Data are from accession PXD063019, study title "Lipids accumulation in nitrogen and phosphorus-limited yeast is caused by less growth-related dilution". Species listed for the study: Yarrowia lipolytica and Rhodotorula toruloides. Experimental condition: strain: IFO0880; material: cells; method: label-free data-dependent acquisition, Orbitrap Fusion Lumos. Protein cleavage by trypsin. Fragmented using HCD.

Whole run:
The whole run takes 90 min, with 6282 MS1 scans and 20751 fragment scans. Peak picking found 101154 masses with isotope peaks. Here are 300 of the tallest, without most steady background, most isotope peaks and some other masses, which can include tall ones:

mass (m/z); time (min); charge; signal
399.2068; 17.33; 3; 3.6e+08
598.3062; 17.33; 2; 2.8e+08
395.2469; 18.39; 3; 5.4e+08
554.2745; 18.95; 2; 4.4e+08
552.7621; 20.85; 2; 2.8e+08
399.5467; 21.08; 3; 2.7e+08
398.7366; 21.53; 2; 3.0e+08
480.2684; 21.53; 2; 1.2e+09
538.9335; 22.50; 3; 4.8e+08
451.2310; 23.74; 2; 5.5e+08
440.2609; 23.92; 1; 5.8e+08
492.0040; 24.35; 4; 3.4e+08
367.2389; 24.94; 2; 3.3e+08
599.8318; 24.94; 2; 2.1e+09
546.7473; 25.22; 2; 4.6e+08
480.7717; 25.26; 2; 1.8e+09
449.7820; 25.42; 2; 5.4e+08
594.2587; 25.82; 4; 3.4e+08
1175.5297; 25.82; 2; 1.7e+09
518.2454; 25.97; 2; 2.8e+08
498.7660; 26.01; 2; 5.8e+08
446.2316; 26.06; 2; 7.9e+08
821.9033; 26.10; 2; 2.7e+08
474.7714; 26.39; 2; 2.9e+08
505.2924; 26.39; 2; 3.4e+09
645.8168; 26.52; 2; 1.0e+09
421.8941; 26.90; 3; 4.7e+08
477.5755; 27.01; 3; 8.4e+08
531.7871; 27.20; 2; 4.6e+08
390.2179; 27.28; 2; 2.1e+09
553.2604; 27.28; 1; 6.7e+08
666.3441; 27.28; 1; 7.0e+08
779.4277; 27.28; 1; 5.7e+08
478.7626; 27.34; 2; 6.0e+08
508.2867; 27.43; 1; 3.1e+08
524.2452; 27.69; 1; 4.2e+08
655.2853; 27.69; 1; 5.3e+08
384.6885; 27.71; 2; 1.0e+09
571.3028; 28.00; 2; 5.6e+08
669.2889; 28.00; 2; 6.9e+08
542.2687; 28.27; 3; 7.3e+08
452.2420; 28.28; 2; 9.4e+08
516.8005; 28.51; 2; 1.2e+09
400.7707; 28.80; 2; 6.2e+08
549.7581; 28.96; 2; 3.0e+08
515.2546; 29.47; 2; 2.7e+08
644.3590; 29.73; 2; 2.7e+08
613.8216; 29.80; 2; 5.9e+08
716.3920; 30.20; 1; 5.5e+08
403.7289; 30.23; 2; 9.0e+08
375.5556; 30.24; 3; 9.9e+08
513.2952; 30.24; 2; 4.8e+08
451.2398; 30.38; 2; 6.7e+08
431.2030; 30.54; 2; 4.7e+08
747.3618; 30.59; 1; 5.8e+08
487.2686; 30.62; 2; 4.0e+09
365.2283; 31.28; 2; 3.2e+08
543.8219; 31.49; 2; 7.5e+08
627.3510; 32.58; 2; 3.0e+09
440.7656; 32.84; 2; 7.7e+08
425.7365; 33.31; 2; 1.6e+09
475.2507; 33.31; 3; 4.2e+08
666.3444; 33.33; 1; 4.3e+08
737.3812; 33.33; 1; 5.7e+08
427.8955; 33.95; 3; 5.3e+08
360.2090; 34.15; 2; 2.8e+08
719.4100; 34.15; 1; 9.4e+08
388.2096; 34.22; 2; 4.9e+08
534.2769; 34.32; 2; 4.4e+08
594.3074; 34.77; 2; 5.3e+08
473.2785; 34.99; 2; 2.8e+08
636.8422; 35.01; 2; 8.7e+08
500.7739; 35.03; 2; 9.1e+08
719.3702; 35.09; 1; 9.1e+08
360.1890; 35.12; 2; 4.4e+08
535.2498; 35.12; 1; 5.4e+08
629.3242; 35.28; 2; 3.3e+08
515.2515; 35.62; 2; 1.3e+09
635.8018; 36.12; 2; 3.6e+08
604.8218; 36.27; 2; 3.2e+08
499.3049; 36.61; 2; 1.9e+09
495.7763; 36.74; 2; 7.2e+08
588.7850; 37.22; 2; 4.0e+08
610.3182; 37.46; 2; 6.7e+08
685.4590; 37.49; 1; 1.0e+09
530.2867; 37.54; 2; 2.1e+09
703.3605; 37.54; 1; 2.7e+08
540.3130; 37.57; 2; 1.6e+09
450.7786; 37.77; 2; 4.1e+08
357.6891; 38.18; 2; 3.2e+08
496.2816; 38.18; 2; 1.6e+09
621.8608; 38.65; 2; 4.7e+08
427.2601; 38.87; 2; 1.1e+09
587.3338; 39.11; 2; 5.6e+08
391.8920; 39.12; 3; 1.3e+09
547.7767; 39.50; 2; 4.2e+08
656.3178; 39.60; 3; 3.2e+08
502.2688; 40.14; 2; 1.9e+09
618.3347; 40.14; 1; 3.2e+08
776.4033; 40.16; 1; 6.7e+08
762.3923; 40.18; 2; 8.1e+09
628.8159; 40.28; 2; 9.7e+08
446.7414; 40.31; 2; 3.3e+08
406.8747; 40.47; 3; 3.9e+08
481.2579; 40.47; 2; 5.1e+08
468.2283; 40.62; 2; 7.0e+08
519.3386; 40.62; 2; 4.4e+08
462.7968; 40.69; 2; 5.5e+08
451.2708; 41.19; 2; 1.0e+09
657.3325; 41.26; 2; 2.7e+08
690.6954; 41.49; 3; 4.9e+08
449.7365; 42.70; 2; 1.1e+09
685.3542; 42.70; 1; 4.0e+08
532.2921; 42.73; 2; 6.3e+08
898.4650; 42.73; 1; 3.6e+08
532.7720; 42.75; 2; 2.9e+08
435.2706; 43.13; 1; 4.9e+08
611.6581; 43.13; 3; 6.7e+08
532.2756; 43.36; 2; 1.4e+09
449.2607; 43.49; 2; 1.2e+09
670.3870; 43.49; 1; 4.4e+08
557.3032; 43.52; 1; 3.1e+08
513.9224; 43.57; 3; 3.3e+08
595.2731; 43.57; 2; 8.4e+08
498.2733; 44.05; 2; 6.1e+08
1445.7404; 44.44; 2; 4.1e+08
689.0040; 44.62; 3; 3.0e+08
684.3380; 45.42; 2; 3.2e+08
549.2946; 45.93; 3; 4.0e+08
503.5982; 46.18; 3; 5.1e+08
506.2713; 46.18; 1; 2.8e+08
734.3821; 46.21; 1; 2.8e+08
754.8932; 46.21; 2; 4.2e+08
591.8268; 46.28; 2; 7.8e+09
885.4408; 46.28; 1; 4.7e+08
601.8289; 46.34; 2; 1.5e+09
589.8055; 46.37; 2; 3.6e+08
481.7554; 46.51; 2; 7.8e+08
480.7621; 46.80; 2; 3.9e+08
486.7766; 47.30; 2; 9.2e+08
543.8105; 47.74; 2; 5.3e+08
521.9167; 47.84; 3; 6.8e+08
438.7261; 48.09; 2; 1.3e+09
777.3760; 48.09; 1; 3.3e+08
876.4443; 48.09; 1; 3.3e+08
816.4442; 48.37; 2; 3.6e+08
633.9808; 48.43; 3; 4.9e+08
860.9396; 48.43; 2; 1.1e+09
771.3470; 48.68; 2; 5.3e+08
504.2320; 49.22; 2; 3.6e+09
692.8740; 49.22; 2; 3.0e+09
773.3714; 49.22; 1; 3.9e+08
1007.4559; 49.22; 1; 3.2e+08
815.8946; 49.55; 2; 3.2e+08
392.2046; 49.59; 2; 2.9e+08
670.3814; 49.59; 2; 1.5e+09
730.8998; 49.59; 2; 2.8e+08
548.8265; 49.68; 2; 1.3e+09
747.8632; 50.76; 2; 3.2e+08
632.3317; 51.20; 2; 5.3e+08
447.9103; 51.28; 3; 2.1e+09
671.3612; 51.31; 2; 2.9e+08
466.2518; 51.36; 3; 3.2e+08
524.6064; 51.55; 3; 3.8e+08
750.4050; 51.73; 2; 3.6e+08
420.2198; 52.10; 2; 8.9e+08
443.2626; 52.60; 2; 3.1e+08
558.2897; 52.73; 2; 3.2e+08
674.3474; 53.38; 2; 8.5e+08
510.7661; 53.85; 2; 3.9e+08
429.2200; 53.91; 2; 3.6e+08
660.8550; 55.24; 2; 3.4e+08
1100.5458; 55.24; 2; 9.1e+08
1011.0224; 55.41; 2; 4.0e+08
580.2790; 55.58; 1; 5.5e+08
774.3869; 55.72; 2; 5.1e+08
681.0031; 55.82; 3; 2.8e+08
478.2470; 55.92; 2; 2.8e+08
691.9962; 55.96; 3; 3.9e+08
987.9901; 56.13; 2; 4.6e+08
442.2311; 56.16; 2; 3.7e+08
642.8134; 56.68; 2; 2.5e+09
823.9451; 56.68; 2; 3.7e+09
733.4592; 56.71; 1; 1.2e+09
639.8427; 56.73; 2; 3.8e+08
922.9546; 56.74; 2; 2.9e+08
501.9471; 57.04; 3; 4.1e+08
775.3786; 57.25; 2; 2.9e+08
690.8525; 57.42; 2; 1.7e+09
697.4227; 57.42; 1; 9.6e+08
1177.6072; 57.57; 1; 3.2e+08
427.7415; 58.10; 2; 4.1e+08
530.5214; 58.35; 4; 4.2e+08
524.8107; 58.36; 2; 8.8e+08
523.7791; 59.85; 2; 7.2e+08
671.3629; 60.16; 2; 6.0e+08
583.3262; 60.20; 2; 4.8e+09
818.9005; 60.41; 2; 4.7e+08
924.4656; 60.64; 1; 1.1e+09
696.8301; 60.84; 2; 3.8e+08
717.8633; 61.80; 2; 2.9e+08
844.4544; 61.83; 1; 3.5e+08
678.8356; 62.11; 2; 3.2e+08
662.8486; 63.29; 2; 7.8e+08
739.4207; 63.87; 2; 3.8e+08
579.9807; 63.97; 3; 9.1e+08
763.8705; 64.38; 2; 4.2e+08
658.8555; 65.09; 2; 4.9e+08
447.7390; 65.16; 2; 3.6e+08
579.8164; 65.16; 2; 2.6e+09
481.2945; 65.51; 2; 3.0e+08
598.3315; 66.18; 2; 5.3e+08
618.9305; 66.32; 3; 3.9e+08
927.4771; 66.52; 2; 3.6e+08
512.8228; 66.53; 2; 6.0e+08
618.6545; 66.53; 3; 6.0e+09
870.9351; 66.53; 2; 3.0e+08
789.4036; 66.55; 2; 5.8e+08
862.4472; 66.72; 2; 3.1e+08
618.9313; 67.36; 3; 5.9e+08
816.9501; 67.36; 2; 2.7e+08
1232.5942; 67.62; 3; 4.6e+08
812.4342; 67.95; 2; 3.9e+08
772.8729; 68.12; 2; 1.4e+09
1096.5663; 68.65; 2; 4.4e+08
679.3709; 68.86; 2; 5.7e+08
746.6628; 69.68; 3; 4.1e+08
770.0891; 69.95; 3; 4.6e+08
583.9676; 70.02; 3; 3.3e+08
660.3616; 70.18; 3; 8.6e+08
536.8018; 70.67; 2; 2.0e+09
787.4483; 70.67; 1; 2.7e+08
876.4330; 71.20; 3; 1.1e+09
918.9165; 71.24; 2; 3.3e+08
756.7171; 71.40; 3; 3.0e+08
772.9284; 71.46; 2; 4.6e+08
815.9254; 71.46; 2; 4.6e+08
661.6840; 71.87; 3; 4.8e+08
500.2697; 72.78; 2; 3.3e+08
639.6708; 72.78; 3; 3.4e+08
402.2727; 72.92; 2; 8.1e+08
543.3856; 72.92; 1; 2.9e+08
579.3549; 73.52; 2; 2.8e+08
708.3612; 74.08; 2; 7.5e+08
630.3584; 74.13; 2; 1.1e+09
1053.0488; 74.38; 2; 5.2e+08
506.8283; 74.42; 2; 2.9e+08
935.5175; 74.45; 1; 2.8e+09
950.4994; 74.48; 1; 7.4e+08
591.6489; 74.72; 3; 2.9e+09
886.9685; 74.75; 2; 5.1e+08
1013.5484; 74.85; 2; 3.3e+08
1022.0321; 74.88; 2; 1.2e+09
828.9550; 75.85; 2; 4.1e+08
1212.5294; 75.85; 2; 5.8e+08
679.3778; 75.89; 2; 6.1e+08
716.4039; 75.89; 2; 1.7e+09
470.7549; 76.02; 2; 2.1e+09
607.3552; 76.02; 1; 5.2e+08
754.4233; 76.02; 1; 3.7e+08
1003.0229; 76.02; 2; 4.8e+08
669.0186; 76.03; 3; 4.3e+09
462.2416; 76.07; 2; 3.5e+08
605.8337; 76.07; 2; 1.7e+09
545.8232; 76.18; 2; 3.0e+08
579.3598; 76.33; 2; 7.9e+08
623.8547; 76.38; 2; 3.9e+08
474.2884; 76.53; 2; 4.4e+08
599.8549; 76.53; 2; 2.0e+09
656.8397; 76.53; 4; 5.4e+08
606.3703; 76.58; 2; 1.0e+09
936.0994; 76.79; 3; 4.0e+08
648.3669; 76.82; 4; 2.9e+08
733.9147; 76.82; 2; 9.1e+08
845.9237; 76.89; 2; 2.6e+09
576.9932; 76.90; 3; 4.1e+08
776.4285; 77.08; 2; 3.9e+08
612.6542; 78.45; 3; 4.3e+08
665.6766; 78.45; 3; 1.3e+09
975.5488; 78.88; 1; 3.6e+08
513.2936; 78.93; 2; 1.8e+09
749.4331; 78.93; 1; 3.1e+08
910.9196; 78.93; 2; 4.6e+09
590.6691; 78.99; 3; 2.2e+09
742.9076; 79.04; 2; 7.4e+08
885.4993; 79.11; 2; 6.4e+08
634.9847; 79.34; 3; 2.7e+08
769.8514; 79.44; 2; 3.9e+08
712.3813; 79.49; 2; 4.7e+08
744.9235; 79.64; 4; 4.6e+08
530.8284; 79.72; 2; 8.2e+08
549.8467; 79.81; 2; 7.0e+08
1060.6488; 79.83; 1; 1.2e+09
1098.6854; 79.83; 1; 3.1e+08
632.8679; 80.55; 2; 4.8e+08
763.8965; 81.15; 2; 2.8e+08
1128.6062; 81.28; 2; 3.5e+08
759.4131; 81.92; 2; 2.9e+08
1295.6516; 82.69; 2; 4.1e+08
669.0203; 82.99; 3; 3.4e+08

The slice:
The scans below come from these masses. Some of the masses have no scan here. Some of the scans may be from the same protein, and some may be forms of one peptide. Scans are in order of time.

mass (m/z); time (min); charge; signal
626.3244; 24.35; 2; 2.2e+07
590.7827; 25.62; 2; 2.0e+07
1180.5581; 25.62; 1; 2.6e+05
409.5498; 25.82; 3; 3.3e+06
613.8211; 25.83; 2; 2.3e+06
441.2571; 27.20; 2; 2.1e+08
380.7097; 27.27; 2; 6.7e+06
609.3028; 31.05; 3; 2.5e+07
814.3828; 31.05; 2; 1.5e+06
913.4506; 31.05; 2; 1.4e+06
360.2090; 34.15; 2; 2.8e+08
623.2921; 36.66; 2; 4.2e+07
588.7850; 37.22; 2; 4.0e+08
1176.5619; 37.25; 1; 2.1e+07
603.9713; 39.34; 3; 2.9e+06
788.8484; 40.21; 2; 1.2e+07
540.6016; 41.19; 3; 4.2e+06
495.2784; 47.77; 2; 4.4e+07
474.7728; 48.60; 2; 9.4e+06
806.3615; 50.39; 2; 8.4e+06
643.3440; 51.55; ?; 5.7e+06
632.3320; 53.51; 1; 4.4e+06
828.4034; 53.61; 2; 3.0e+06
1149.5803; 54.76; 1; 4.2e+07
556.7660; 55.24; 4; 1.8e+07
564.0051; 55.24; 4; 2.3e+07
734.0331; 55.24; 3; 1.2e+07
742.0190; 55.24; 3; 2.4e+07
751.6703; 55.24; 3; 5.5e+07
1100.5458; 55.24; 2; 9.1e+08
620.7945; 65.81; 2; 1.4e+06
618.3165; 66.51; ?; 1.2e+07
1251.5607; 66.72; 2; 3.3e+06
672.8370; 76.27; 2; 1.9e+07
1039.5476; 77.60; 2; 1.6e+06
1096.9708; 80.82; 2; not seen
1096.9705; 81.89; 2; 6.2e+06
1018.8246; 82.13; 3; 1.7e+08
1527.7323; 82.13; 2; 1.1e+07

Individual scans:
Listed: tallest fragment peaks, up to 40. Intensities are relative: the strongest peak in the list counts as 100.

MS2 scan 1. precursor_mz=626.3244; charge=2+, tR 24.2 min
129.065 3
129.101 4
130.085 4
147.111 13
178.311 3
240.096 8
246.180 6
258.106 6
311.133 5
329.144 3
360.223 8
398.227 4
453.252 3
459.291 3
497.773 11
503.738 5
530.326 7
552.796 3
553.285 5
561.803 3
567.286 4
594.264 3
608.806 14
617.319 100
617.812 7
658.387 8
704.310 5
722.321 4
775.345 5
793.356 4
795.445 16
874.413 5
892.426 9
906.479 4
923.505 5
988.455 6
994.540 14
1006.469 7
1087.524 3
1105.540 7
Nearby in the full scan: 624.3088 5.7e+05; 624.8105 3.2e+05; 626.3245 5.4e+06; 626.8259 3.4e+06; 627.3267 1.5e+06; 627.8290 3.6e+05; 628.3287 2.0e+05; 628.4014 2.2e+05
Best hit: AGEARFTDTRK
Posterior probability: 0.40
Runners-up: anything else (prob. 0.60)
Fragment ions:
147.111 → y1
923.505 → y7
994.540 → y8
497.773 → y8^2
129.065 → b2
258.106 → b3
329.144 → b4
1105.540 → b10
129.101 → y1-H2O
130.085 → y1-NH3
906.479 → y7-NH3
453.252 → y7-H2O^2
553.285 → y9-H2O^2
240.096 → b3-H2O
311.133 → b4-H2O
1087.524 → b10-H2O
617.319 → precursor-H2O^2
617.812 → precursor-NH3^2

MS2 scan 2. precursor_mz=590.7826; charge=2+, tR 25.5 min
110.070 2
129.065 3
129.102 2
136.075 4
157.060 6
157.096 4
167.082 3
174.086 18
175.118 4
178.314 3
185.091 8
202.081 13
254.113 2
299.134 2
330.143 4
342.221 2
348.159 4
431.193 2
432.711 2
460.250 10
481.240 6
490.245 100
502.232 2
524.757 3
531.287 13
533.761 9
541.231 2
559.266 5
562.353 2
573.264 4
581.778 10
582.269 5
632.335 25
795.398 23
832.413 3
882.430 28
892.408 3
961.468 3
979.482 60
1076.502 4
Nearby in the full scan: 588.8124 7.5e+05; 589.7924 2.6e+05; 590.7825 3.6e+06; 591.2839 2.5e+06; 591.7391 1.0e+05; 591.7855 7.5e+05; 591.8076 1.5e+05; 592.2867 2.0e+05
Best hit: NSPSYTAGVER
Posterior probability: 0.99
Runners-up: -
Fragment ions:
175.118 → y1
460.250 → y4
531.287 → y5
632.335 → y6
795.398 → y7
882.430 → y8
979.482 → y9
490.245 → y9^2
533.761 → y10^2
202.081 → b2
299.134 → b3
432.711 → y8-H2O^2
961.468 → y9-H2O
481.240 → y9-H2O^2
524.757 → y10-H2O^2
174.086 → a2
581.778 → precursor-H2O^2
582.269 → precursor-NH3^2
129.065 → internal-AG
129.102 → internal-GV-CO
157.096 → internal-GV
167.082 → internal-SP-H2O
185.091 → internal-SP
136.075 → immonium Y

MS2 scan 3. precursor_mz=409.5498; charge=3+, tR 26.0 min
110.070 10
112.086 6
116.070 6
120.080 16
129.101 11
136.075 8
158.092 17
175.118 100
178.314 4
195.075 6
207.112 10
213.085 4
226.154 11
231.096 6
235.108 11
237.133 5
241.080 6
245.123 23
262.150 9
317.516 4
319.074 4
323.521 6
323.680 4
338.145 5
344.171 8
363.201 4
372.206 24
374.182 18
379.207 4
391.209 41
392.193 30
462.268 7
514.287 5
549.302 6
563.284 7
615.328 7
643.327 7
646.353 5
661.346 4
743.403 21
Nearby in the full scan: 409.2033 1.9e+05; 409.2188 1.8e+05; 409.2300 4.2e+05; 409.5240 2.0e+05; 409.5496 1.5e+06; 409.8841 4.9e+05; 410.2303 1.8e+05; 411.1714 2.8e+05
Best hit: EEPKPPSSLSR
Posterior probability: 0.99
Runners-up: -
Fragment ions:
175.118 → y1
262.150 → y2
462.268 → y4
549.302 → y5
646.353 → y6
323.680 → y6^2
743.403 → y7
372.206 → y7^2
323.521 → y9^3
158.092 → y1-NH3
245.123 → y2-NH3
363.201 → y7-H2O^2
241.080 → b2-H2O
563.284 → b5-H2O
374.182 → b7-H2O^2
231.096 → a2
226.154 → internal-PK
112.086 → immonium R-NH3

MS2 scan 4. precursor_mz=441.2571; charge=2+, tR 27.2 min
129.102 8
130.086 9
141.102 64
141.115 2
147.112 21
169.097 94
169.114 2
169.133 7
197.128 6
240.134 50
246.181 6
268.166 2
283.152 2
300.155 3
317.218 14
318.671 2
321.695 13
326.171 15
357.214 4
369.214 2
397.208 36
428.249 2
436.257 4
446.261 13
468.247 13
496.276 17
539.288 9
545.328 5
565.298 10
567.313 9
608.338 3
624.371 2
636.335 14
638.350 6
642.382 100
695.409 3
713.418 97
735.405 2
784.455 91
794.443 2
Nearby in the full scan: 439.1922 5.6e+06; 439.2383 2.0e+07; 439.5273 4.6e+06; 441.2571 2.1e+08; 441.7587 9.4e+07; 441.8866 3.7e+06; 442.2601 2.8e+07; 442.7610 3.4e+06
Best hit: PAAPVEAVK
Posterior probability: 0.99
Runners-up: -
Fragment ions:
147.112 → y1
246.181 → y2
317.218 → y3
446.261 → y4
545.328 → y5
642.382 → y6
321.695 → y6^2
713.418 → y7
357.214 → y7^2
784.455 → y8
169.097 → b2
240.134 → b3
436.257 → b5
565.298 → b6
636.335 → b7
735.405 → b8
129.102 → y1-H2O
130.086 → y1-NH3
428.249 → y4-H2O
624.371 → y6-H2O
695.409 → y7-H2O
141.102 → a2
608.338 → a7
169.133 → internal-PV-CO
197.128 → internal-PV
268.166 → internal-APV
300.155 → internal-VEA
326.171 → internal-PVE
397.208 → internal-APVE
496.276 → internal-PVEAV

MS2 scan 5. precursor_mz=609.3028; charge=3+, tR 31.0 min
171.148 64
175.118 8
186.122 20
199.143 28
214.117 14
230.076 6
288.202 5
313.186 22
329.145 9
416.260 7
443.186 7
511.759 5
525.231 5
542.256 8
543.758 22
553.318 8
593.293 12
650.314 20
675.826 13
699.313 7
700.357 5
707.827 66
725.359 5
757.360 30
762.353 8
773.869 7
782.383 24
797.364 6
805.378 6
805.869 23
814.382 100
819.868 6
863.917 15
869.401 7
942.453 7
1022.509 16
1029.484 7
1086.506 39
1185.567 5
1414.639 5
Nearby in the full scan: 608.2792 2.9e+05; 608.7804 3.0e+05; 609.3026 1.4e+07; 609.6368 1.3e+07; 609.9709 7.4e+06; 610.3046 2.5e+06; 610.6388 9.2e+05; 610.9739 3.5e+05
Best hit: VVNVDNVGSNQM[Oxidation]HQIR
Posterior probability: 0.98
Runners-up: -
Fragment ions:
175.118 → y1
288.202 → y2
416.260 → y3
553.318 → y4
700.357 → y5
942.453 → y7
1029.484 → y8
1086.506 → y9
543.758 → y9^2
1185.567 → y10
593.293 → y10^2
650.314 → y11^2
1414.639 → y12
707.827 → y12^2
757.360 → y13^2
814.382 → y14^2
863.917 → y15^2
199.143 → b2
313.186 → b3
1022.509 → y9-CH4SO
511.759 → y9-CH4SO^2
675.826 → y12-CH4SO^2
699.313 → y12-NH3^2
725.359 → y13-CH4SO^2
782.383 → y14-CH4SO^2
805.378 → y14-H2O^2
805.869 → y14-NH3^2
171.148 → a2
186.122 → internal-VN-CO
214.117 → internal-VN
230.076 → internal-DN
329.145 → internal-NVD
443.186 → internal-NVDN

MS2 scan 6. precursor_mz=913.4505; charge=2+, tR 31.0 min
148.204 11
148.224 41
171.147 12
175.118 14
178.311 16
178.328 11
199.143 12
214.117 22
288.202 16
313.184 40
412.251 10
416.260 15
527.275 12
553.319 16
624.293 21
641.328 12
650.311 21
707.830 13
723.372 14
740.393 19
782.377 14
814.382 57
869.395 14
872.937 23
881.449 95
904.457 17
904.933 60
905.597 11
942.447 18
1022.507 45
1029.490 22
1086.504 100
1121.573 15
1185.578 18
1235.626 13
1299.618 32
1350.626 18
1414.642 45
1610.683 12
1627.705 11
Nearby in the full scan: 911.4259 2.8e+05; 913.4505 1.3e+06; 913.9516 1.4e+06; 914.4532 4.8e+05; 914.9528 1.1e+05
The same neutral mass as scan 5, at another charge and at about the same time. The peaks in common include that scan's y7, y8, y9, y10, y11^2, y12, y12^2 and y14^2.
Best hit: VVNVDNVGSNQM[Oxidation]HQIR
Posterior probability: 0.98
Runners-up: -
Fragment ions:
175.118 → y1
288.202 → y2
416.260 → y3
553.319 → y4
942.447 → y7
1029.490 → y8
1086.504 → y9
1185.578 → y10
1299.618 → y11
650.311 → y11^2
1414.642 → y12
707.830 → y12^2
814.382 → y14^2
199.143 → b2
313.184 → b3
412.251 → b4
527.275 → b5
641.328 → b6
740.393 → b7
1022.507 → y9-CH4SO
1121.573 → y10-CH4SO
1235.626 → y11-CH4SO
782.377 → y14-CH4SO^2
624.293 → b6-NH3
723.372 → b7-NH3
171.147 → a2
881.449 → precursor-CH4SO^2
904.457 → precursor-H2O^2
904.933 → precursor-NH3^2
214.117 → internal-VN

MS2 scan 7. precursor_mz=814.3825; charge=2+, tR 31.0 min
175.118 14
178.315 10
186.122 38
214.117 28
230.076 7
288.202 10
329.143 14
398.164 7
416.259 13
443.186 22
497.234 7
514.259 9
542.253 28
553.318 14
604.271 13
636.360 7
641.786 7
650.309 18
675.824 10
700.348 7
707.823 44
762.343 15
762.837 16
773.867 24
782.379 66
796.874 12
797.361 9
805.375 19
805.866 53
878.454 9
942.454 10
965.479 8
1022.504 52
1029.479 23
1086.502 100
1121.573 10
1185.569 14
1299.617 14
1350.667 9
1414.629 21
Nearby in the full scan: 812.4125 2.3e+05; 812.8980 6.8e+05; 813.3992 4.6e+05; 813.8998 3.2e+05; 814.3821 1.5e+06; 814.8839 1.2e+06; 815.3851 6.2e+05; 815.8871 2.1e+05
Relative to scan 6, this peptide measures about 198.14 Da lighter. The two peak together, so the shorter may have broken off the longer in the ion source. The peaks in common include scan 6's y7, y8, y9, y10, y11, y11^2, y12 and y12^2. Shifted by that mass: that scan's b4 to 214.117 (b2 here), b5 to 329.143 (b3 here), b6 to 443.186 (b4 here), b7 to 542.253 (b5 here).
Best hit: NVDNVGSNQM[Oxidation]HQIR
Posterior probability: 0.98
Runners-up: -
Fragment ions:
175.118 → y1
288.202 → y2
416.259 → y3
553.318 → y4
700.348 → y5
942.454 → y7
1029.479 → y8
1086.502 → y9
1185.569 → y10
1299.617 → y11
650.309 → y11^2
1414.629 → y12
707.823 → y12^2
214.117 → b2
329.143 → b3
443.186 → b4
542.253 → b5
878.454 → y7-CH4SO
965.479 → y8-CH4SO
1022.504 → y9-CH4SO
1121.573 → y10-CH4SO
675.824 → y12-CH4SO^2
186.122 → a2
514.259 → a5
782.379 → precursor-CH4SO^2
805.375 → precursor-H2O^2
805.866 → precursor-NH3^2
230.076 → internal-DN

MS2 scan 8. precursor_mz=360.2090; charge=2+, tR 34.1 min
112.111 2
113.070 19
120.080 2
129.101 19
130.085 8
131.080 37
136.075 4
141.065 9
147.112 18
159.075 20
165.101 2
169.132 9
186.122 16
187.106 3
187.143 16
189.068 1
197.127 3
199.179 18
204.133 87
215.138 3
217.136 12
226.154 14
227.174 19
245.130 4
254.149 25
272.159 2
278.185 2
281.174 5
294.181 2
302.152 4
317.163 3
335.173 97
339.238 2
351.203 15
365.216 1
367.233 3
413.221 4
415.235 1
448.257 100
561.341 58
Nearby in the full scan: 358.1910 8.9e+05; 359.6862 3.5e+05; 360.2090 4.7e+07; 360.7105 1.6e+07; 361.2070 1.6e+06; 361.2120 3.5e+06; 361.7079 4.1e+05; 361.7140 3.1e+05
Best hit: GTILMGK
Posterior probability: 0.80
Runners-up: anything else (prob. 0.20)
Fragment ions:
147.112 → y1
204.133 → y2
335.173 → y3
448.257 → y4
561.341 → y5
281.174 → y5^2
159.075 → b2
272.159 → b3
129.101 → y1-H2O
130.085 → y1-NH3
186.122 → y2-H2O
187.106 → y2-NH3
317.163 → y3-H2O
141.065 → b2-H2O
254.149 → b3-H2O
367.233 → b4-H2O
131.080 → a2
351.203 → precursor-H2O^2
187.143 → internal-TI-CO
189.068 → internal-MG
197.127 → internal-TI-H2O
199.179 → internal-IL-CO
215.138 → internal-TI
217.136 → internal-LM-CO
227.174 → internal-IL
245.130 → internal-LM
302.152 → internal-LMG
415.235 → internal-ILMG

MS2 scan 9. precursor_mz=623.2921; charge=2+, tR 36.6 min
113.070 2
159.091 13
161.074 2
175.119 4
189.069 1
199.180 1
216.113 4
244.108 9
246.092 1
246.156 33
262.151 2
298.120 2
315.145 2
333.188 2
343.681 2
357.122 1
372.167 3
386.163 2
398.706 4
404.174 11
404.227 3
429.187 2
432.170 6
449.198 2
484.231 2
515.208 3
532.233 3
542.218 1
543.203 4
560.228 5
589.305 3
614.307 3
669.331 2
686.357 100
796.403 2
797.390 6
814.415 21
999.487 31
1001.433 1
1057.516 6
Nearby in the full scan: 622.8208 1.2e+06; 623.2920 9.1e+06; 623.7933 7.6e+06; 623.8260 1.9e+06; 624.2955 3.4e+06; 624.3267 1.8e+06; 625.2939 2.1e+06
Best hit: GMGWQPGQAASR
Posterior probability: 0.99
Runners-up: -
Fragment ions:
175.119 → y1
262.151 → y2
333.188 → y3
404.227 → y4
589.305 → y6
686.357 → y7
343.681 → y7^2
814.415 → y8
1057.516 → y10
189.069 → b2
246.092 → b3
432.170 → b4
560.228 → b5
669.331 → y7-NH3
796.403 → y8-H2O
797.390 → y8-NH3
398.706 → y8-H2O^2
542.218 → b5-H2O
543.203 → b5-NH3
161.074 → a2
404.174 → a4
532.233 → a5
216.113 → internal-GW-CO
244.108 → internal-GW
315.145 → internal-WQ
372.167 → internal-GWQ
159.091 → immonium W

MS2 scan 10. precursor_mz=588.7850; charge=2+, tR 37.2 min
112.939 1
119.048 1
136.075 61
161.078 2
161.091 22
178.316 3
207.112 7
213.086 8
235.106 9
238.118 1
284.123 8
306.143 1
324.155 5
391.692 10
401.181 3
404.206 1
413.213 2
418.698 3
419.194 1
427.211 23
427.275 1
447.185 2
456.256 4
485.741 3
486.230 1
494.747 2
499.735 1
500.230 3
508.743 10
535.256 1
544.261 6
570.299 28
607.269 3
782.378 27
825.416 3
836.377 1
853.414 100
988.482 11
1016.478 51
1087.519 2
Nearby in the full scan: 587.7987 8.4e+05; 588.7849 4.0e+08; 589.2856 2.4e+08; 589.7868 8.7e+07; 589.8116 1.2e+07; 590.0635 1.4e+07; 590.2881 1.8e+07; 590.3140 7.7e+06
Best hit: DRLANPDAYAA
Posterior probability: 0.99
Runners-up: -
Fragment ions:
161.091 → y2
324.155 → y3
607.269 → y6
456.256 → b4
570.299 → b5
782.378 → b7
391.692 → b7^2
853.414 → b8
427.211 → b8^2
1016.478 → b9
508.743 → b9^2
1087.519 → b10
544.261 → b10^2
306.143 → y3-H2O
418.698 → b8-NH3^2
499.735 → b9-H2O^2
500.230 → b9-NH3^2
535.256 → b10-H2O^2
825.416 → a8
988.482 → a9
207.112 → internal-AY-CO
213.086 → internal-PD
235.106 → internal-AY
284.123 → internal-PDA
447.185 → internal-PDAY
136.075 → immonium Y

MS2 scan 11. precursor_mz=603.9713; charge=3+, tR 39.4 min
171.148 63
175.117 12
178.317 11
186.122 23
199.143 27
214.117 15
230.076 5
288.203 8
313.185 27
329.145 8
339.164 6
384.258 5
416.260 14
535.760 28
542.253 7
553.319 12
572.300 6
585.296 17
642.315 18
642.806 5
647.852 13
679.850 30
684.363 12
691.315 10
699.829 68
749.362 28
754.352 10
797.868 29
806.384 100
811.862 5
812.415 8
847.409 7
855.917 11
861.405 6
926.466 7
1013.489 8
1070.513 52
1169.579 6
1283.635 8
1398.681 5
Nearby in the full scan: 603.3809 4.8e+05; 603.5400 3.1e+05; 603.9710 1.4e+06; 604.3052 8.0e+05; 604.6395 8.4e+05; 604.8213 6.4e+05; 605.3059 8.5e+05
Compared with scan 6, the neutral mass is about 15.99 Da lighter. Recurring here: scan 6's b2, b3, y1, y2, y3 and y4. Moved by the same mass: that scan's y7 to 926.466, y8 to 1013.489, y9 to 1070.513, y10 to 1169.579, y11 to 1283.635.
Best hit: VVNVDNVGSNQMHQIR
Posterior probability: 0.99
Runners-up: -
Fragment ions:
175.117 → y1
288.203 → y2
416.260 → y3
553.319 → y4
684.363 → y5
812.415 → y6
926.466 → y7
1013.489 → y8
1070.513 → y9
535.760 → y9^2
1169.579 → y10
585.296 → y10^2
1283.635 → y11
642.315 → y11^2
699.829 → y12^2
749.362 → y13^2
806.384 → y14^2
855.917 → y15^2
199.143 → b2
313.185 → b3
691.315 → y12-NH3^2
797.868 → y14-NH3^2
847.409 → y15-NH3^2
171.148 → a2
186.122 → internal-VN-CO
214.117 → internal-VN
230.076 → internal-DN
329.145 → internal-NVD

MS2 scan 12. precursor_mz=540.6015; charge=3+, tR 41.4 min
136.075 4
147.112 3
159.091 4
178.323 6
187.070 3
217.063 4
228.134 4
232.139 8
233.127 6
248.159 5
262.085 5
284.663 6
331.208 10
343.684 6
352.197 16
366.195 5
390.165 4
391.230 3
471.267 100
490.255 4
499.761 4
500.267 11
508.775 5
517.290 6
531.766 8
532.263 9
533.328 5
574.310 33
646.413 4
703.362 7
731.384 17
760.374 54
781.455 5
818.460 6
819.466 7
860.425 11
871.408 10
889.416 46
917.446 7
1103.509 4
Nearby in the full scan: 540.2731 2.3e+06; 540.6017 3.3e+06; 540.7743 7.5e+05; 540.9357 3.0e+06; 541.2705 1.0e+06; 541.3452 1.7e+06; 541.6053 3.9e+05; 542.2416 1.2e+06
Best hit: RVTNPYEGEGWVGR
Posterior probability: 0.99
Runners-up: -
Fragment ions:
232.139 → y2
331.208 → y3
517.290 → y4
574.310 → y5
760.374 → y7
889.416 → y8
471.267 → b4
284.663 → b5^2
731.384 → b6
366.195 → b6^2
860.425 → b7
917.446 → b8
1103.509 → b10
871.408 → y8-H2O
187.070 → internal-EG
390.165 → internal-PYE
136.075 → immonium Y
159.091 → immonium W

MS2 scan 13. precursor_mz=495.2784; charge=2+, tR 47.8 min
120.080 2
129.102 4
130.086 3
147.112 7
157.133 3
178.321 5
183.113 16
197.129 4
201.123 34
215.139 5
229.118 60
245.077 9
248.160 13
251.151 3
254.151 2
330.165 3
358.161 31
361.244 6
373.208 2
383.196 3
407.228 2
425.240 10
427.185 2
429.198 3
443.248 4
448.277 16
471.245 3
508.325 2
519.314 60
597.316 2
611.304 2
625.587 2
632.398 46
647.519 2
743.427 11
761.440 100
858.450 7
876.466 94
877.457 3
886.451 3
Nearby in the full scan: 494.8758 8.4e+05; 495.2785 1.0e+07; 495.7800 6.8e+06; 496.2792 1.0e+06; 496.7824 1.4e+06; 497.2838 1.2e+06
Best hit: LDEIASLTK
Posterior probability: 0.99
Runners-up: -
Fragment ions:
147.112 → y1
248.160 → y2
361.244 → y3
448.277 → y4
519.314 → y5
632.398 → y6
761.440 → y7
876.466 → y8
229.118 → b2
358.161 → b3
471.245 → b4
129.102 → y1-H2O
130.086 → y1-NH3
743.427 → y7-H2O
858.450 → y8-H2O
611.304 → b6-H2O
201.123 → a2
330.165 → a3
443.248 → a4
197.129 → internal-LT-H2O
215.139 → internal-LT
245.077 → internal-DE
373.208 → internal-ASLT
429.198 → internal-DEIA

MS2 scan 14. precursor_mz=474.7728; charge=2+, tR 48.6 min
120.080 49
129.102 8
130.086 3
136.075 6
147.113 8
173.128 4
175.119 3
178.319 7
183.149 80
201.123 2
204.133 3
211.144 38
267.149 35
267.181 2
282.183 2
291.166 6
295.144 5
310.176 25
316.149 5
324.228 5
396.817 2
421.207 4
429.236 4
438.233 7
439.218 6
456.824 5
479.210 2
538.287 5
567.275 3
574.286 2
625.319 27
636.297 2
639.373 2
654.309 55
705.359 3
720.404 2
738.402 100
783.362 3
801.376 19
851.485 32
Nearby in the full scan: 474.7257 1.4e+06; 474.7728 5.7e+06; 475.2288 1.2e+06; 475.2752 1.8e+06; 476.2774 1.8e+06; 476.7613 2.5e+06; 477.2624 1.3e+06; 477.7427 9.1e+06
Best hit: PIISVEYK
Posterior probability: 0.90
Runners-up: -
Fragment ions:
147.113 → y1
310.176 → y2
439.218 → y3
538.287 → y4
625.319 → y5
738.402 → y6
851.485 → y7
211.144 → b2
324.228 → b3
639.373 → b6
129.102 → y1-H2O
130.086 → y1-NH3
421.207 → y3-H2O
183.149 → a2
173.128 → internal-IS-CO
201.123 → internal-IS
316.149 → internal-SVE
429.236 → internal-ISVE
479.210 → internal-SVEY
136.075 → immonium Y

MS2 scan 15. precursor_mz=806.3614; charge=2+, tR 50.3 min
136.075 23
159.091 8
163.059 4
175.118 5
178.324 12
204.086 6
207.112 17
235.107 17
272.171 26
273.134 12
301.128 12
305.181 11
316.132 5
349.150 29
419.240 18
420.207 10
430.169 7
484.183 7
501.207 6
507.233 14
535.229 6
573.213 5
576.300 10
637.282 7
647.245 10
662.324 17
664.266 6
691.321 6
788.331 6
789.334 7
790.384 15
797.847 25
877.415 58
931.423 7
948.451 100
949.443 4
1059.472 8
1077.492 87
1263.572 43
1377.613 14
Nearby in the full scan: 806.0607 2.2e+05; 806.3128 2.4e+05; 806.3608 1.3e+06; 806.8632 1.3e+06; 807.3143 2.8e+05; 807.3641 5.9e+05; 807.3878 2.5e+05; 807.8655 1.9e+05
Best hit: YANWEASQNEFPR
Posterior probability: 0.99
Runners-up: -
Fragment ions:
175.118 → y1
272.171 → y2
419.240 → y3
662.324 → y5
790.384 → y6
877.415 → y7
948.451 → y8
1077.492 → y9
1263.572 → y10
1377.613 → y11
235.107 → b2
349.150 → b3
535.229 → b4
664.266 → b5
931.423 → y8-NH3
647.245 → b5-NH3
207.112 → a2
507.233 → a4
797.847 → precursor-NH3^2
273.134 → internal-NW-CO
301.128 → internal-NW
430.169 → internal-NWE
501.207 → internal-ANWE
136.075 → immonium Y
159.091 → immonium W

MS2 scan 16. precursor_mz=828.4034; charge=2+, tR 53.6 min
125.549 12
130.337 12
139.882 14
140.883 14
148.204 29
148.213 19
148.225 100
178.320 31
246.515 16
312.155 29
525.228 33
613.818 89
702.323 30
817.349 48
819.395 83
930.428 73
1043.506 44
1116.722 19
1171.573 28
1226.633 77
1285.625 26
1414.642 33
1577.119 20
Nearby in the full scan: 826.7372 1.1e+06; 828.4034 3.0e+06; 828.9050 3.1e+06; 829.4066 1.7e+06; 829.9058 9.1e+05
Best hit: QLENGAILN[Deamidated]GGYSYR
Posterior probability: 0.98
Runners-up: -
Fragment ions:
702.323 → y6
817.349 → y7
930.428 → y8
1043.506 → y9
1171.573 → y11
1285.625 → y12
1414.642 → y13
525.228 → b5-NH3
819.395 → precursor-H2O^2

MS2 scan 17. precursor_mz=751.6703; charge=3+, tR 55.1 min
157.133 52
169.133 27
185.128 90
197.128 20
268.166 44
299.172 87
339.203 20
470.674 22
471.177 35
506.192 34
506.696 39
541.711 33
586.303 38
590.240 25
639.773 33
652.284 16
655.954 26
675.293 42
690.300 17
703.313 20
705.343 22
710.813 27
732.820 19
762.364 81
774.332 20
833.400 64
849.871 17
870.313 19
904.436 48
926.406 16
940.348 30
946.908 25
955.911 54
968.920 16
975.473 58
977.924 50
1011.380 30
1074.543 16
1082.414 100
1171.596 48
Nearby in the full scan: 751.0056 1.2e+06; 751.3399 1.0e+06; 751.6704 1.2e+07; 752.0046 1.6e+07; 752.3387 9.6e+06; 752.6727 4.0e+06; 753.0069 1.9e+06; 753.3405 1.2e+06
Best hit: LANPDAYAAAAPVAAAGGAAEETK with an iron(III) ion in place of three protons (+52.911 Da) (unlocalised)
Posterior probability: 0.40
Runners-up: anything else (prob. 0.60)
Fragment ions:
705.343 → y7
762.364 → y8
833.400 → y9
904.436 → y10
975.473 → y11
1074.543 → y12
1171.596 → y13
586.303 → y13^2
977.924 → y21^2
652.284 → y21^3
690.300 → y22^3
185.128 → b2
299.172 → b3
1011.380 → b10
1082.414 → b11
968.920 → y21-H2O^2
157.133 → a2
169.133 → internal-PV-CO
197.128 → internal-PV
268.166 → internal-APV
339.203 → internal-AAPV

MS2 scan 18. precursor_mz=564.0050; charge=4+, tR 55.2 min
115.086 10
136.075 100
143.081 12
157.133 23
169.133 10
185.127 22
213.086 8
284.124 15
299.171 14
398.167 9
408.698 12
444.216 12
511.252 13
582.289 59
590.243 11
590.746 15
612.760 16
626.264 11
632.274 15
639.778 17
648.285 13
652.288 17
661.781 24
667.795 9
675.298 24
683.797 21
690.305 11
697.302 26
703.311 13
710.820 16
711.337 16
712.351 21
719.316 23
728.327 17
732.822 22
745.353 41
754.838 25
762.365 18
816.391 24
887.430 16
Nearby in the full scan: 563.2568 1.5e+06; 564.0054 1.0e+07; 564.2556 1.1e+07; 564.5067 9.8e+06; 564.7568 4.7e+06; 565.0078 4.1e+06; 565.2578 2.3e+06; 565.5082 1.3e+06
Best hit: no peptide assigned

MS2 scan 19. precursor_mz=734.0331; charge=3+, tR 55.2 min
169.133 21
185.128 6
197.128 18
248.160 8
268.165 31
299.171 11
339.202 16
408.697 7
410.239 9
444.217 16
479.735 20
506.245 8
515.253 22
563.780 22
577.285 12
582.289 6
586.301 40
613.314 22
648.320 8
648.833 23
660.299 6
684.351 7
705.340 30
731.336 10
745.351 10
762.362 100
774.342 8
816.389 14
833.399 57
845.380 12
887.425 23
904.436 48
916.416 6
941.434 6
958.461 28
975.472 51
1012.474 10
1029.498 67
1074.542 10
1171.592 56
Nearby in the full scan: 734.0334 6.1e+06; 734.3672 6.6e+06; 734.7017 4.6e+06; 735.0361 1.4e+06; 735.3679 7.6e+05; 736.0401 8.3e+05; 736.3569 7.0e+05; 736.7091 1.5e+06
Best hit: LANPDAYAAAAPVAAAGGAAEETK
Posterior probability: 0.99
Runners-up: -
Fragment ions:
248.160 → y2
506.245 → y4
577.285 → y5
648.320 → y6
705.340 → y7
762.362 → y8
833.399 → y9
904.436 → y10
975.472 → y11
1074.542 → y12
1171.592 → y13
586.301 → y13^2
185.128 → b2
299.171 → b3
582.289 → b6
745.351 → b7
816.389 → b8
887.425 → b9
958.461 → b10
1029.498 → b11
941.434 → b10-NH3
1012.474 → b11-NH3
169.133 → internal-PV-CO
197.128 → internal-PV
268.165 → internal-APV
339.202 → internal-AAPV
410.239 → internal-PVAAA

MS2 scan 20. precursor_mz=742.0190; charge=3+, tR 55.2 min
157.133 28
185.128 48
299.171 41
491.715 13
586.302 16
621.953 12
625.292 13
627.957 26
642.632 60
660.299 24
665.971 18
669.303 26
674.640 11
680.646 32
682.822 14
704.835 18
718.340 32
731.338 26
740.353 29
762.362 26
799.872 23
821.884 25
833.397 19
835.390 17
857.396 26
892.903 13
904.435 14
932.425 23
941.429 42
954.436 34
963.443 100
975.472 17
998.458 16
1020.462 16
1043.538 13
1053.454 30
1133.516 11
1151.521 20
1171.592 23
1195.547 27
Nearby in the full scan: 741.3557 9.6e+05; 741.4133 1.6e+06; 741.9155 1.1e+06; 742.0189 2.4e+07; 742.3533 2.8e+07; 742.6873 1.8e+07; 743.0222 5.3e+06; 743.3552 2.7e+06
Best hit: unidentified

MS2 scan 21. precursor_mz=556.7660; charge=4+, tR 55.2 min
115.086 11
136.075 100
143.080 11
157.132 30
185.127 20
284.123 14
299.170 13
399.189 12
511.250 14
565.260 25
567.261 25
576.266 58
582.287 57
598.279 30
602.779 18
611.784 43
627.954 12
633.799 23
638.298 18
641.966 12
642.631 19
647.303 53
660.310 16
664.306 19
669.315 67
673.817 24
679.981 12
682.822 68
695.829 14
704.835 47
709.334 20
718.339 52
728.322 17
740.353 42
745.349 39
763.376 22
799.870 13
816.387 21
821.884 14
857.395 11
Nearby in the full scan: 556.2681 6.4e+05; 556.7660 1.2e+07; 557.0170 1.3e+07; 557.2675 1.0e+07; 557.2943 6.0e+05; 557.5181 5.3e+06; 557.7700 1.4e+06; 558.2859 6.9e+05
Best hit: LANPDAYAAAAPVAAAGGAAEETK plus an aluminium ion in place of three protons (+23.958 Da), site not determined
Posterior probability: 0.40
Runners-up: anything else (prob. 0.60)
Fragment ions:
598.279 → y13^2
633.799 → y14^2
669.315 → y15^2
704.835 → y16^2
740.353 → y17^2
821.884 → y18^2
857.395 → y19^2
185.127 → b2
299.170 → b3
511.250 → b5
582.287 → b6
745.349 → b7
816.387 → b8
660.310 → y15-H2O^2
695.829 → y16-H2O^2
565.260 → b6-NH3
728.322 → b7-NH3
157.132 → a2
115.086 → internal-AA-CO
143.080 → internal-AA
284.123 → internal-PDA
136.075 → immonium Y

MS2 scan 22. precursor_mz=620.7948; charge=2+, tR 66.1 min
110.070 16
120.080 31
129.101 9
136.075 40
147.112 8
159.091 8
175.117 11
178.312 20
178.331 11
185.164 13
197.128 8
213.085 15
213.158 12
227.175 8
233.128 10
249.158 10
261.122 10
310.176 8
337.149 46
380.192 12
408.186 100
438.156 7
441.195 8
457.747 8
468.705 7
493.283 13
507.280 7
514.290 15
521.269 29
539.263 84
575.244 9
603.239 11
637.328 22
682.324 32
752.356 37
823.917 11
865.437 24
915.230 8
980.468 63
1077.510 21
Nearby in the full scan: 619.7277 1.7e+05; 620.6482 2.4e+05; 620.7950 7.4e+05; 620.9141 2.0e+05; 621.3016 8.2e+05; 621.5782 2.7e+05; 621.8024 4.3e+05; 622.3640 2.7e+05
Best hit: YPDLDAYLDR
Posterior probability: 0.99
Runners-up: -
Fragment ions:
175.117 → y1
637.328 → y5
752.356 → y6
865.437 → y7
980.468 → y8
1077.510 → y9
539.263 → y9^2
261.122 → b2
233.128 → a2
441.195 → internal-PDLD
136.075 → immonium Y

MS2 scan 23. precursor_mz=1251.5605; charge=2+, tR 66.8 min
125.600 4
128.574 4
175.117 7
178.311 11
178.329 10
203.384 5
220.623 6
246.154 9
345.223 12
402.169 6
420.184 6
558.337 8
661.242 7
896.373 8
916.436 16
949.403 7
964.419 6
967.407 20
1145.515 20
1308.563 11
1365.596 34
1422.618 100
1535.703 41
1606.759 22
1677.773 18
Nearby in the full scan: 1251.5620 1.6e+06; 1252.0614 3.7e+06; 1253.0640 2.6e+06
Best hit: FSNAEEFAALGGYNDNEDNVVAR
Posterior probability: 0.99
Runners-up: -
Fragment ions:
175.117 → y1
246.154 → y2
345.223 → y3
558.337 → y5
916.436 → y8
1145.515 → y10
1308.563 → y11
1365.596 → y12
1422.618 → y13
1535.703 → y14
1606.759 → y15
1677.773 → y16
420.184 → b4
896.373 → b8
967.407 → b9
402.169 → b4-H2O
661.242 → b6-NH3
949.403 → b9-H2O

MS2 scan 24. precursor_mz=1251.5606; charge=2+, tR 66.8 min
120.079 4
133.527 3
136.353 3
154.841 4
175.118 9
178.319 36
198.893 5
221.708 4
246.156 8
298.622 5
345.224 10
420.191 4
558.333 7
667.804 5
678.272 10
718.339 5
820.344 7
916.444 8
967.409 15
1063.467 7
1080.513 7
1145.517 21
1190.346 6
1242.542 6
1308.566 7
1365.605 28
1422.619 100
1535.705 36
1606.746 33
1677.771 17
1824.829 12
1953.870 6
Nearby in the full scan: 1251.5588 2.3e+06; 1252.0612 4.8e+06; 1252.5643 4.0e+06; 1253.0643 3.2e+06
The same precursor as scan 23 and at about the same time. Recurring here: that scan's y8, y10, y11, y12, y13, y14, y15 and y16.
Best hit: FSNAEEFAALGGYNDNEDNVVAR
Posterior probability: 0.99
Runners-up: -
Fragment ions:
175.118 → y1
246.156 → y2
345.224 → y3
558.333 → y5
916.444 → y8
1145.517 → y10
1308.566 → y11
1365.605 → y12
1422.619 → y13
1535.705 → y14
1606.746 → y15
1677.771 → y16
1824.829 → y17
1953.870 → y18
420.191 → b4
678.272 → b6
967.409 → b9
1080.513 → b10
1063.467 → b10-NH3
1242.542 → precursor-H2O^2
120.079 → immonium F

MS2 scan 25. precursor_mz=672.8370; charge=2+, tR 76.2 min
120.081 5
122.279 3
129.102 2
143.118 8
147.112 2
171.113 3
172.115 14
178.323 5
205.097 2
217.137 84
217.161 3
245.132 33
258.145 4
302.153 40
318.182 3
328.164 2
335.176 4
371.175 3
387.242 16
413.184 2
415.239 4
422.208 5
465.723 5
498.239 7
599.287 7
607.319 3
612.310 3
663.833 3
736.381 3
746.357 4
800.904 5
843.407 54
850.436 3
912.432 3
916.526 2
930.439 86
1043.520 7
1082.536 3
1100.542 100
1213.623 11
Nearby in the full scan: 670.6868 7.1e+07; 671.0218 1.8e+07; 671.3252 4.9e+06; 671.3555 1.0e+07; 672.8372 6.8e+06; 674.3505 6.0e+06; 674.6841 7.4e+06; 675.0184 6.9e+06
Best hit: MLGISPFTYGMK
Posterior probability: 0.99
Runners-up: -
Fragment ions:
147.112 → y1
335.176 → y3
498.239 → y4
599.287 → y5
746.357 → y6
843.407 → y7
422.208 → y7^2
930.439 → y8
465.723 → y8^2
1043.520 → y9
1100.542 → y10
1213.623 → y11
607.319 → y11^2
245.132 → b2
302.153 → b3
415.239 → b4
129.102 → y1-H2O
912.432 → y8-H2O
1082.536 → y10-H2O
217.137 → a2
387.242 → a4
663.833 → precursor-H2O^2
143.118 → internal-LG-CO
171.113 → internal-LG
258.145 → internal-GIS
120.081 → immonium F

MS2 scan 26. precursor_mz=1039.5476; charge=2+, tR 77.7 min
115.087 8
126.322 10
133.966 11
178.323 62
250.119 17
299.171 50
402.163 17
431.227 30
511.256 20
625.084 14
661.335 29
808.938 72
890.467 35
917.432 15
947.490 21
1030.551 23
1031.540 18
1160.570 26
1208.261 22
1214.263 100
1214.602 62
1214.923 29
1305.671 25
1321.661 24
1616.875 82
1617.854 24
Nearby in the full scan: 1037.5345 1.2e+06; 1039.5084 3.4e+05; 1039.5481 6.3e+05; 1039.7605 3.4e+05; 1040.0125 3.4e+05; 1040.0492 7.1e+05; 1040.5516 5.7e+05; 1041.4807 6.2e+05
Best hit: ALNYPTLASVTHSLVNSYK
Posterior probability: 0.90
Runners-up: -
Fragment ions:
511.256 → y4
947.490 → y8
1305.671 → y12
1616.875 → y15
808.938 → y15^2
890.467 → y16^2
299.171 → b3
1030.551 → b10

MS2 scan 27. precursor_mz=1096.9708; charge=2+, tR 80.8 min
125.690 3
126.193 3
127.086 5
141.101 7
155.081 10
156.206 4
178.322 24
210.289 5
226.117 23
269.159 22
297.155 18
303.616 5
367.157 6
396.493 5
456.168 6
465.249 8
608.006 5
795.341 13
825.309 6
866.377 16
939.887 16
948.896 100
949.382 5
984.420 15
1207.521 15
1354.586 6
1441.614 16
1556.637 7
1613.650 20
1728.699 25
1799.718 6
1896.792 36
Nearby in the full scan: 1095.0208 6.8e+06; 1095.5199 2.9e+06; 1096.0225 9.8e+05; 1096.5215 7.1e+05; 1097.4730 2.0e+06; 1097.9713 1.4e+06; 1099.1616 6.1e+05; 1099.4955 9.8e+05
Best hit: GPAAPAN[Deamidated]GDSFC[Nethylmaleimide]IAGSC[Nethylmaleimide]TFR
Posterior probability: 0.99
Runners-up: -
Fragment ions:
795.341 → y6
866.377 → y7
1207.521 → y9
1354.586 → y10
1441.614 → y11
1556.637 → y12
1613.650 → y13
1728.699 → y14
1799.718 → y15
1896.792 → y16
948.896 → y16^2
984.420 → y17^2
155.081 → b2
226.117 → b3
297.155 → b4
465.249 → b6
939.887 → y16-H2O^2
127.086 → a2
269.159 → a4
456.168 → internal-PAN[Deamidated]GD

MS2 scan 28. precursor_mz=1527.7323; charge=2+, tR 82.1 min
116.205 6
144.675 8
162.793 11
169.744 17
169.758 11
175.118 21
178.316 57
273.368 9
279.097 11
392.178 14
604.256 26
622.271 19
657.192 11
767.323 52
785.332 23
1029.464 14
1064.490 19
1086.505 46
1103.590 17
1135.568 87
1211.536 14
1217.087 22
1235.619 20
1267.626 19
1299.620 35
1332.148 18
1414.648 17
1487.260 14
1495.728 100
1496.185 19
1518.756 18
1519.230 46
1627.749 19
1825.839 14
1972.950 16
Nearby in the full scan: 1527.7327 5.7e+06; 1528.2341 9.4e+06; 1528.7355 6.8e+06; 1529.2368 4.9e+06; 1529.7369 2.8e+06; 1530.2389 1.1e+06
Against scan 5, this peptide measures about 1228.56 Da heavier. Shared peaks include that scan's y1, y9 and y12.
Best hit: DYIETYPSIFVVNVDNVGSNQM[Oxidation]HQIR
Posterior probability: 0.90
Runners-up: -
Fragment ions:
175.118 → y1
1086.505 → y9
1299.620 → y11
1414.648 → y12
1627.749 → y14
1972.950 → y17
1135.568 → y20^2
1217.087 → y21^2
1267.626 → y22^2
1332.148 → y23^2
279.097 → b2
392.178 → b3
622.271 → b5
785.332 → b6
1235.619 → y11-CH4SO
604.256 → b5-H2O
767.323 → b6-H2O
1064.490 → b9-H2O
1495.728 → precursor-CH4SO^2
1519.230 → precursor-NH3^2

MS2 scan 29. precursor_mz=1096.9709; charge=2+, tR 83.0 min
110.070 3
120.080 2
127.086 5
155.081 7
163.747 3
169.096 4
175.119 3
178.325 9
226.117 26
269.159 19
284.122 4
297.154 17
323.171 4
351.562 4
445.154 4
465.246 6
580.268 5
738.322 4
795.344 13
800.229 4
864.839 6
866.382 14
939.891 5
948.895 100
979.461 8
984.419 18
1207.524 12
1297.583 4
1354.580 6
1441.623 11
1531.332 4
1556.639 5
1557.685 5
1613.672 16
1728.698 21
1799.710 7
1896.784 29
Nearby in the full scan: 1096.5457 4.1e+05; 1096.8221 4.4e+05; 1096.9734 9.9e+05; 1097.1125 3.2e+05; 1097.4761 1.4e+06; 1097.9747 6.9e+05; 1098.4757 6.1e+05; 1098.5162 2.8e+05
Same precursor as scan 27, but 2 min later. Recurring here: scan 27's y11, y12, y13, y14, y15, y16, y16^2 and y17^2.
Best hit: GPAAPAN[Deamidated]GDSFC[Nethylmaleimide]IAGSC[Nethylmaleimide]TFR
Posterior probability: 0.99
Runners-up: -
Fragment ions:
175.119 → y1
738.322 → y5
795.344 → y6
866.382 → y7
979.461 → y8
1207.524 → y9
1354.580 → y10
1441.623 → y11
1556.639 → y12
1613.672 → y13
1728.698 → y14
864.839 → y14^2
1799.710 → y15
1896.784 → y16
948.895 → y16^2
984.419 → y17^2
155.081 → b2
226.117 → b3
297.154 → b4
465.246 → b6
580.268 → b7
939.891 → y16-H2O^2
127.086 → a2
269.159 → a4
169.096 → internal-PA
284.122 → internal-PAN[Deamidated]
120.080 → immonium F

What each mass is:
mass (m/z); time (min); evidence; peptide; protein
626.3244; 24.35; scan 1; AGEARFTDTRK (only a guess); Elongation factor 2 (A0A1H6Q943), if the peptide is right
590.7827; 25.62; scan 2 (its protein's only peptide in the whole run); NSPSYTAGVER; Uncharacterized protein (A0A2T0A2Z3) (rests on one peptide)
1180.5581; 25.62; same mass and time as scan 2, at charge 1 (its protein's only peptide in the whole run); NSPSYTAGVER; Uncharacterized protein (A0A2T0A2Z3) (rests on one peptide)
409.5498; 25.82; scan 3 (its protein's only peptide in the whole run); EEPKPPSSLSR; Phosphatidate cytidylyltransferase (A0A0K3CAZ9) (rests on one peptide)
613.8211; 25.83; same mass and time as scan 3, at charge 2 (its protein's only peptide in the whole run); EEPKPPSSLSR; Phosphatidate cytidylyltransferase (A0A0K3CAZ9) (rests on one peptide)
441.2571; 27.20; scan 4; PAAPVEAVK; BY PROTMAP: gi|647399240|emb|CDR43805.1| RHTO0S08e06018g1_1 [Rhodosporidium toruloides] (A0A0K3CIN7)
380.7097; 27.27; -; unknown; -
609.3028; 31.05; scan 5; VVNVDNVGSNQM[Oxidation]HQIR; Large ribosomal subunit protein uL10 (A0A0K3C9A2)
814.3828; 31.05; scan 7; NVDNVGSNQM[Oxidation]HQIR; Large ribosomal subunit protein uL10 (A0A0K3C9A2)
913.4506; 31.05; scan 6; VVNVDNVGSNQM[Oxidation]HQIR; Large ribosomal subunit protein uL10 (A0A0K3C9A2)
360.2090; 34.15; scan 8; GTILMGK (uncertain); Large ribosomal subunit protein uL10 (A0A0K3C9A2), if the peptide is right
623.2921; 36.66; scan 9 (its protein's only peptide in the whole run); GMGWQPGQAASR; RHTO0S26e00848g1_1 (A0A061BHC5) (rests on one peptide)
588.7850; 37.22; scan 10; DRLANPDAYAA; Large ribosomal subunit protein uL10 (A0A0K3C9A2)
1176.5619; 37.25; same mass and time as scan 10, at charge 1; DRLANPDAYAA; Large ribosomal subunit protein uL10 (A0A0K3C9A2)
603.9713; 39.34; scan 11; VVNVDNVGSNQMHQIR; Large ribosomal subunit protein uL10 (A0A0K3C9A2)
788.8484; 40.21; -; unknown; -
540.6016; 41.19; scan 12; RVTNPYEGEGWVGR; FGENESH: predicted gene_1.700 protein (A0A0K3C5A8)
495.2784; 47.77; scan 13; LDEIASLTK; K Homology domain-containing protein (A0A0K3CG51)
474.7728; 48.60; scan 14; PIISVEYK; -
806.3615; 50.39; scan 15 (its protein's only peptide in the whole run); YANWEASQNEFPR; BY PROTMAP: gi|472583240|gb|EMS20883.1| pre-mRNA-splicing factor CLF1 [Rhodosporidium toruloides NP11] gi|647401787|emb|CDR48142.1| RHTO0S16e02168g1_1 [Rhodosporidium toruloides] (A0A0K3C9K1) (rests on one peptide)
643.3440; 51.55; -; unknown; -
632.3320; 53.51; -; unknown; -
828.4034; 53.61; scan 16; QLENGAILN[Deamidated]GGYSYR; BY PROTMAP: gi|647399240|emb|CDR43805.1| RHTO0S08e06018g1_1 [Rhodosporidium toruloides] (A0A0K3CIN7)
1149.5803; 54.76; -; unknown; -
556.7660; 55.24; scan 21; LANPDAYAAAAPVAAAGGAAEETK with an aluminium ion in place of three protons (+23.958 Da) (unlocalised) (only a guess); Large ribosomal subunit protein uL10 (A0A0K3C9A2), if the peptide is right
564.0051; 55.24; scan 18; unknown; -
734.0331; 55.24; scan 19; LANPDAYAAAAPVAAAGGAAEETK; Large ribosomal subunit protein uL10 (A0A0K3C9A2)
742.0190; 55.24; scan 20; unknown; -
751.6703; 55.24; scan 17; LANPDAYAAAAPVAAAGGAAEETK and an iron(III) ion in place of three protons (+52.911 Da), position not fixed by the fragments (only a guess); Large ribosomal subunit protein uL10 (A0A0K3C9A2), if the peptide is right
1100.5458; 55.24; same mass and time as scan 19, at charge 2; LANPDAYAAAAPVAAAGGAAEETK; Large ribosomal subunit protein uL10 (A0A0K3C9A2)
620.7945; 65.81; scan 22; YPDLDAYLDR; FGENESH: predicted gene_1.700 protein (A0A0K3C5A8)
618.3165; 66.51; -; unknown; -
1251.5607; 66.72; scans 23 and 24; FSNAEEFAALGGYNDNEDNVVAR; K Homology domain-containing protein (A0A0K3CG51)
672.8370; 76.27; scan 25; MLGISPFTYGMK; Large ribosomal subunit protein uL10 (A0A0K3C9A2)
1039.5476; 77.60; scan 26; ALNYPTLASVTHSLVNSYK; Large ribosomal subunit protein uL10 (A0A0K3C9A2)
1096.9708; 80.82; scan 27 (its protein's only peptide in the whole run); GPAAPAN[Deamidated]GDSFC[Nethylmaleimide]IAGSC[Nethylmaleimide]TFR; FGENESH: predicted gene_9.479 protein (A0A0K3CKS7) (rests on one peptide)
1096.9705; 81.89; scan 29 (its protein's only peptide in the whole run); GPAAPAN[Deamidated]GDSFC[Nethylmaleimide]IAGSC[Nethylmaleimide]TFR; FGENESH: predicted gene_9.479 protein (A0A0K3CKS7) (rests on one peptide)
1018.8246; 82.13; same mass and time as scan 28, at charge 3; DYIETYPSIFVVNVDNVGSNQM[Oxidation]HQIR; Large ribosomal subunit protein uL10 (A0A0K3C9A2)
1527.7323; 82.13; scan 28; DYIETYPSIFVVNVDNVGSNQM[Oxidation]HQIR; Large ribosomal subunit protein uL10 (A0A0K3C9A2)

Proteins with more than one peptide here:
- Scans 4 and 16: 2 peptides of BY PROTMAP: gi|647399240|emb|CDR43805.1| RHTO0S08e06018g1_1 [Rhodosporidium toruloides] (FGENESH: predicted gene_5.502, A0A0K3CIN7). These scans cover residues 509-523 and 722-730 of its 867 residues.
- Scans 5, 6, 7, 10, 11, 19, 25, 26 and 28: 7 peptides of Large ribosomal subunit protein uL10 (FGENESH: predicted gene_2.252, A0A0K3C9A2). These scans cover residues 17-42, 175-186, 226-244 and 265-290 of its 347 residues. Scans 8, 17 and 21 may belong here too.
- Scans 12 and 22: 2 peptides of FGENESH: predicted gene_1.700 protein (FGENESH: predicted gene_1.700, A0A0K3C5A8). These scans cover residues 218-231 and 977-986 of its 1148 residues.
- Scans 13, 23 and 24: 2 peptides of K Homology domain-containing protein (FGENESH: predicted gene_6.283, A0A0K3CG51). These scans cover residues 254-262 and 647-669 of its 1158 residues.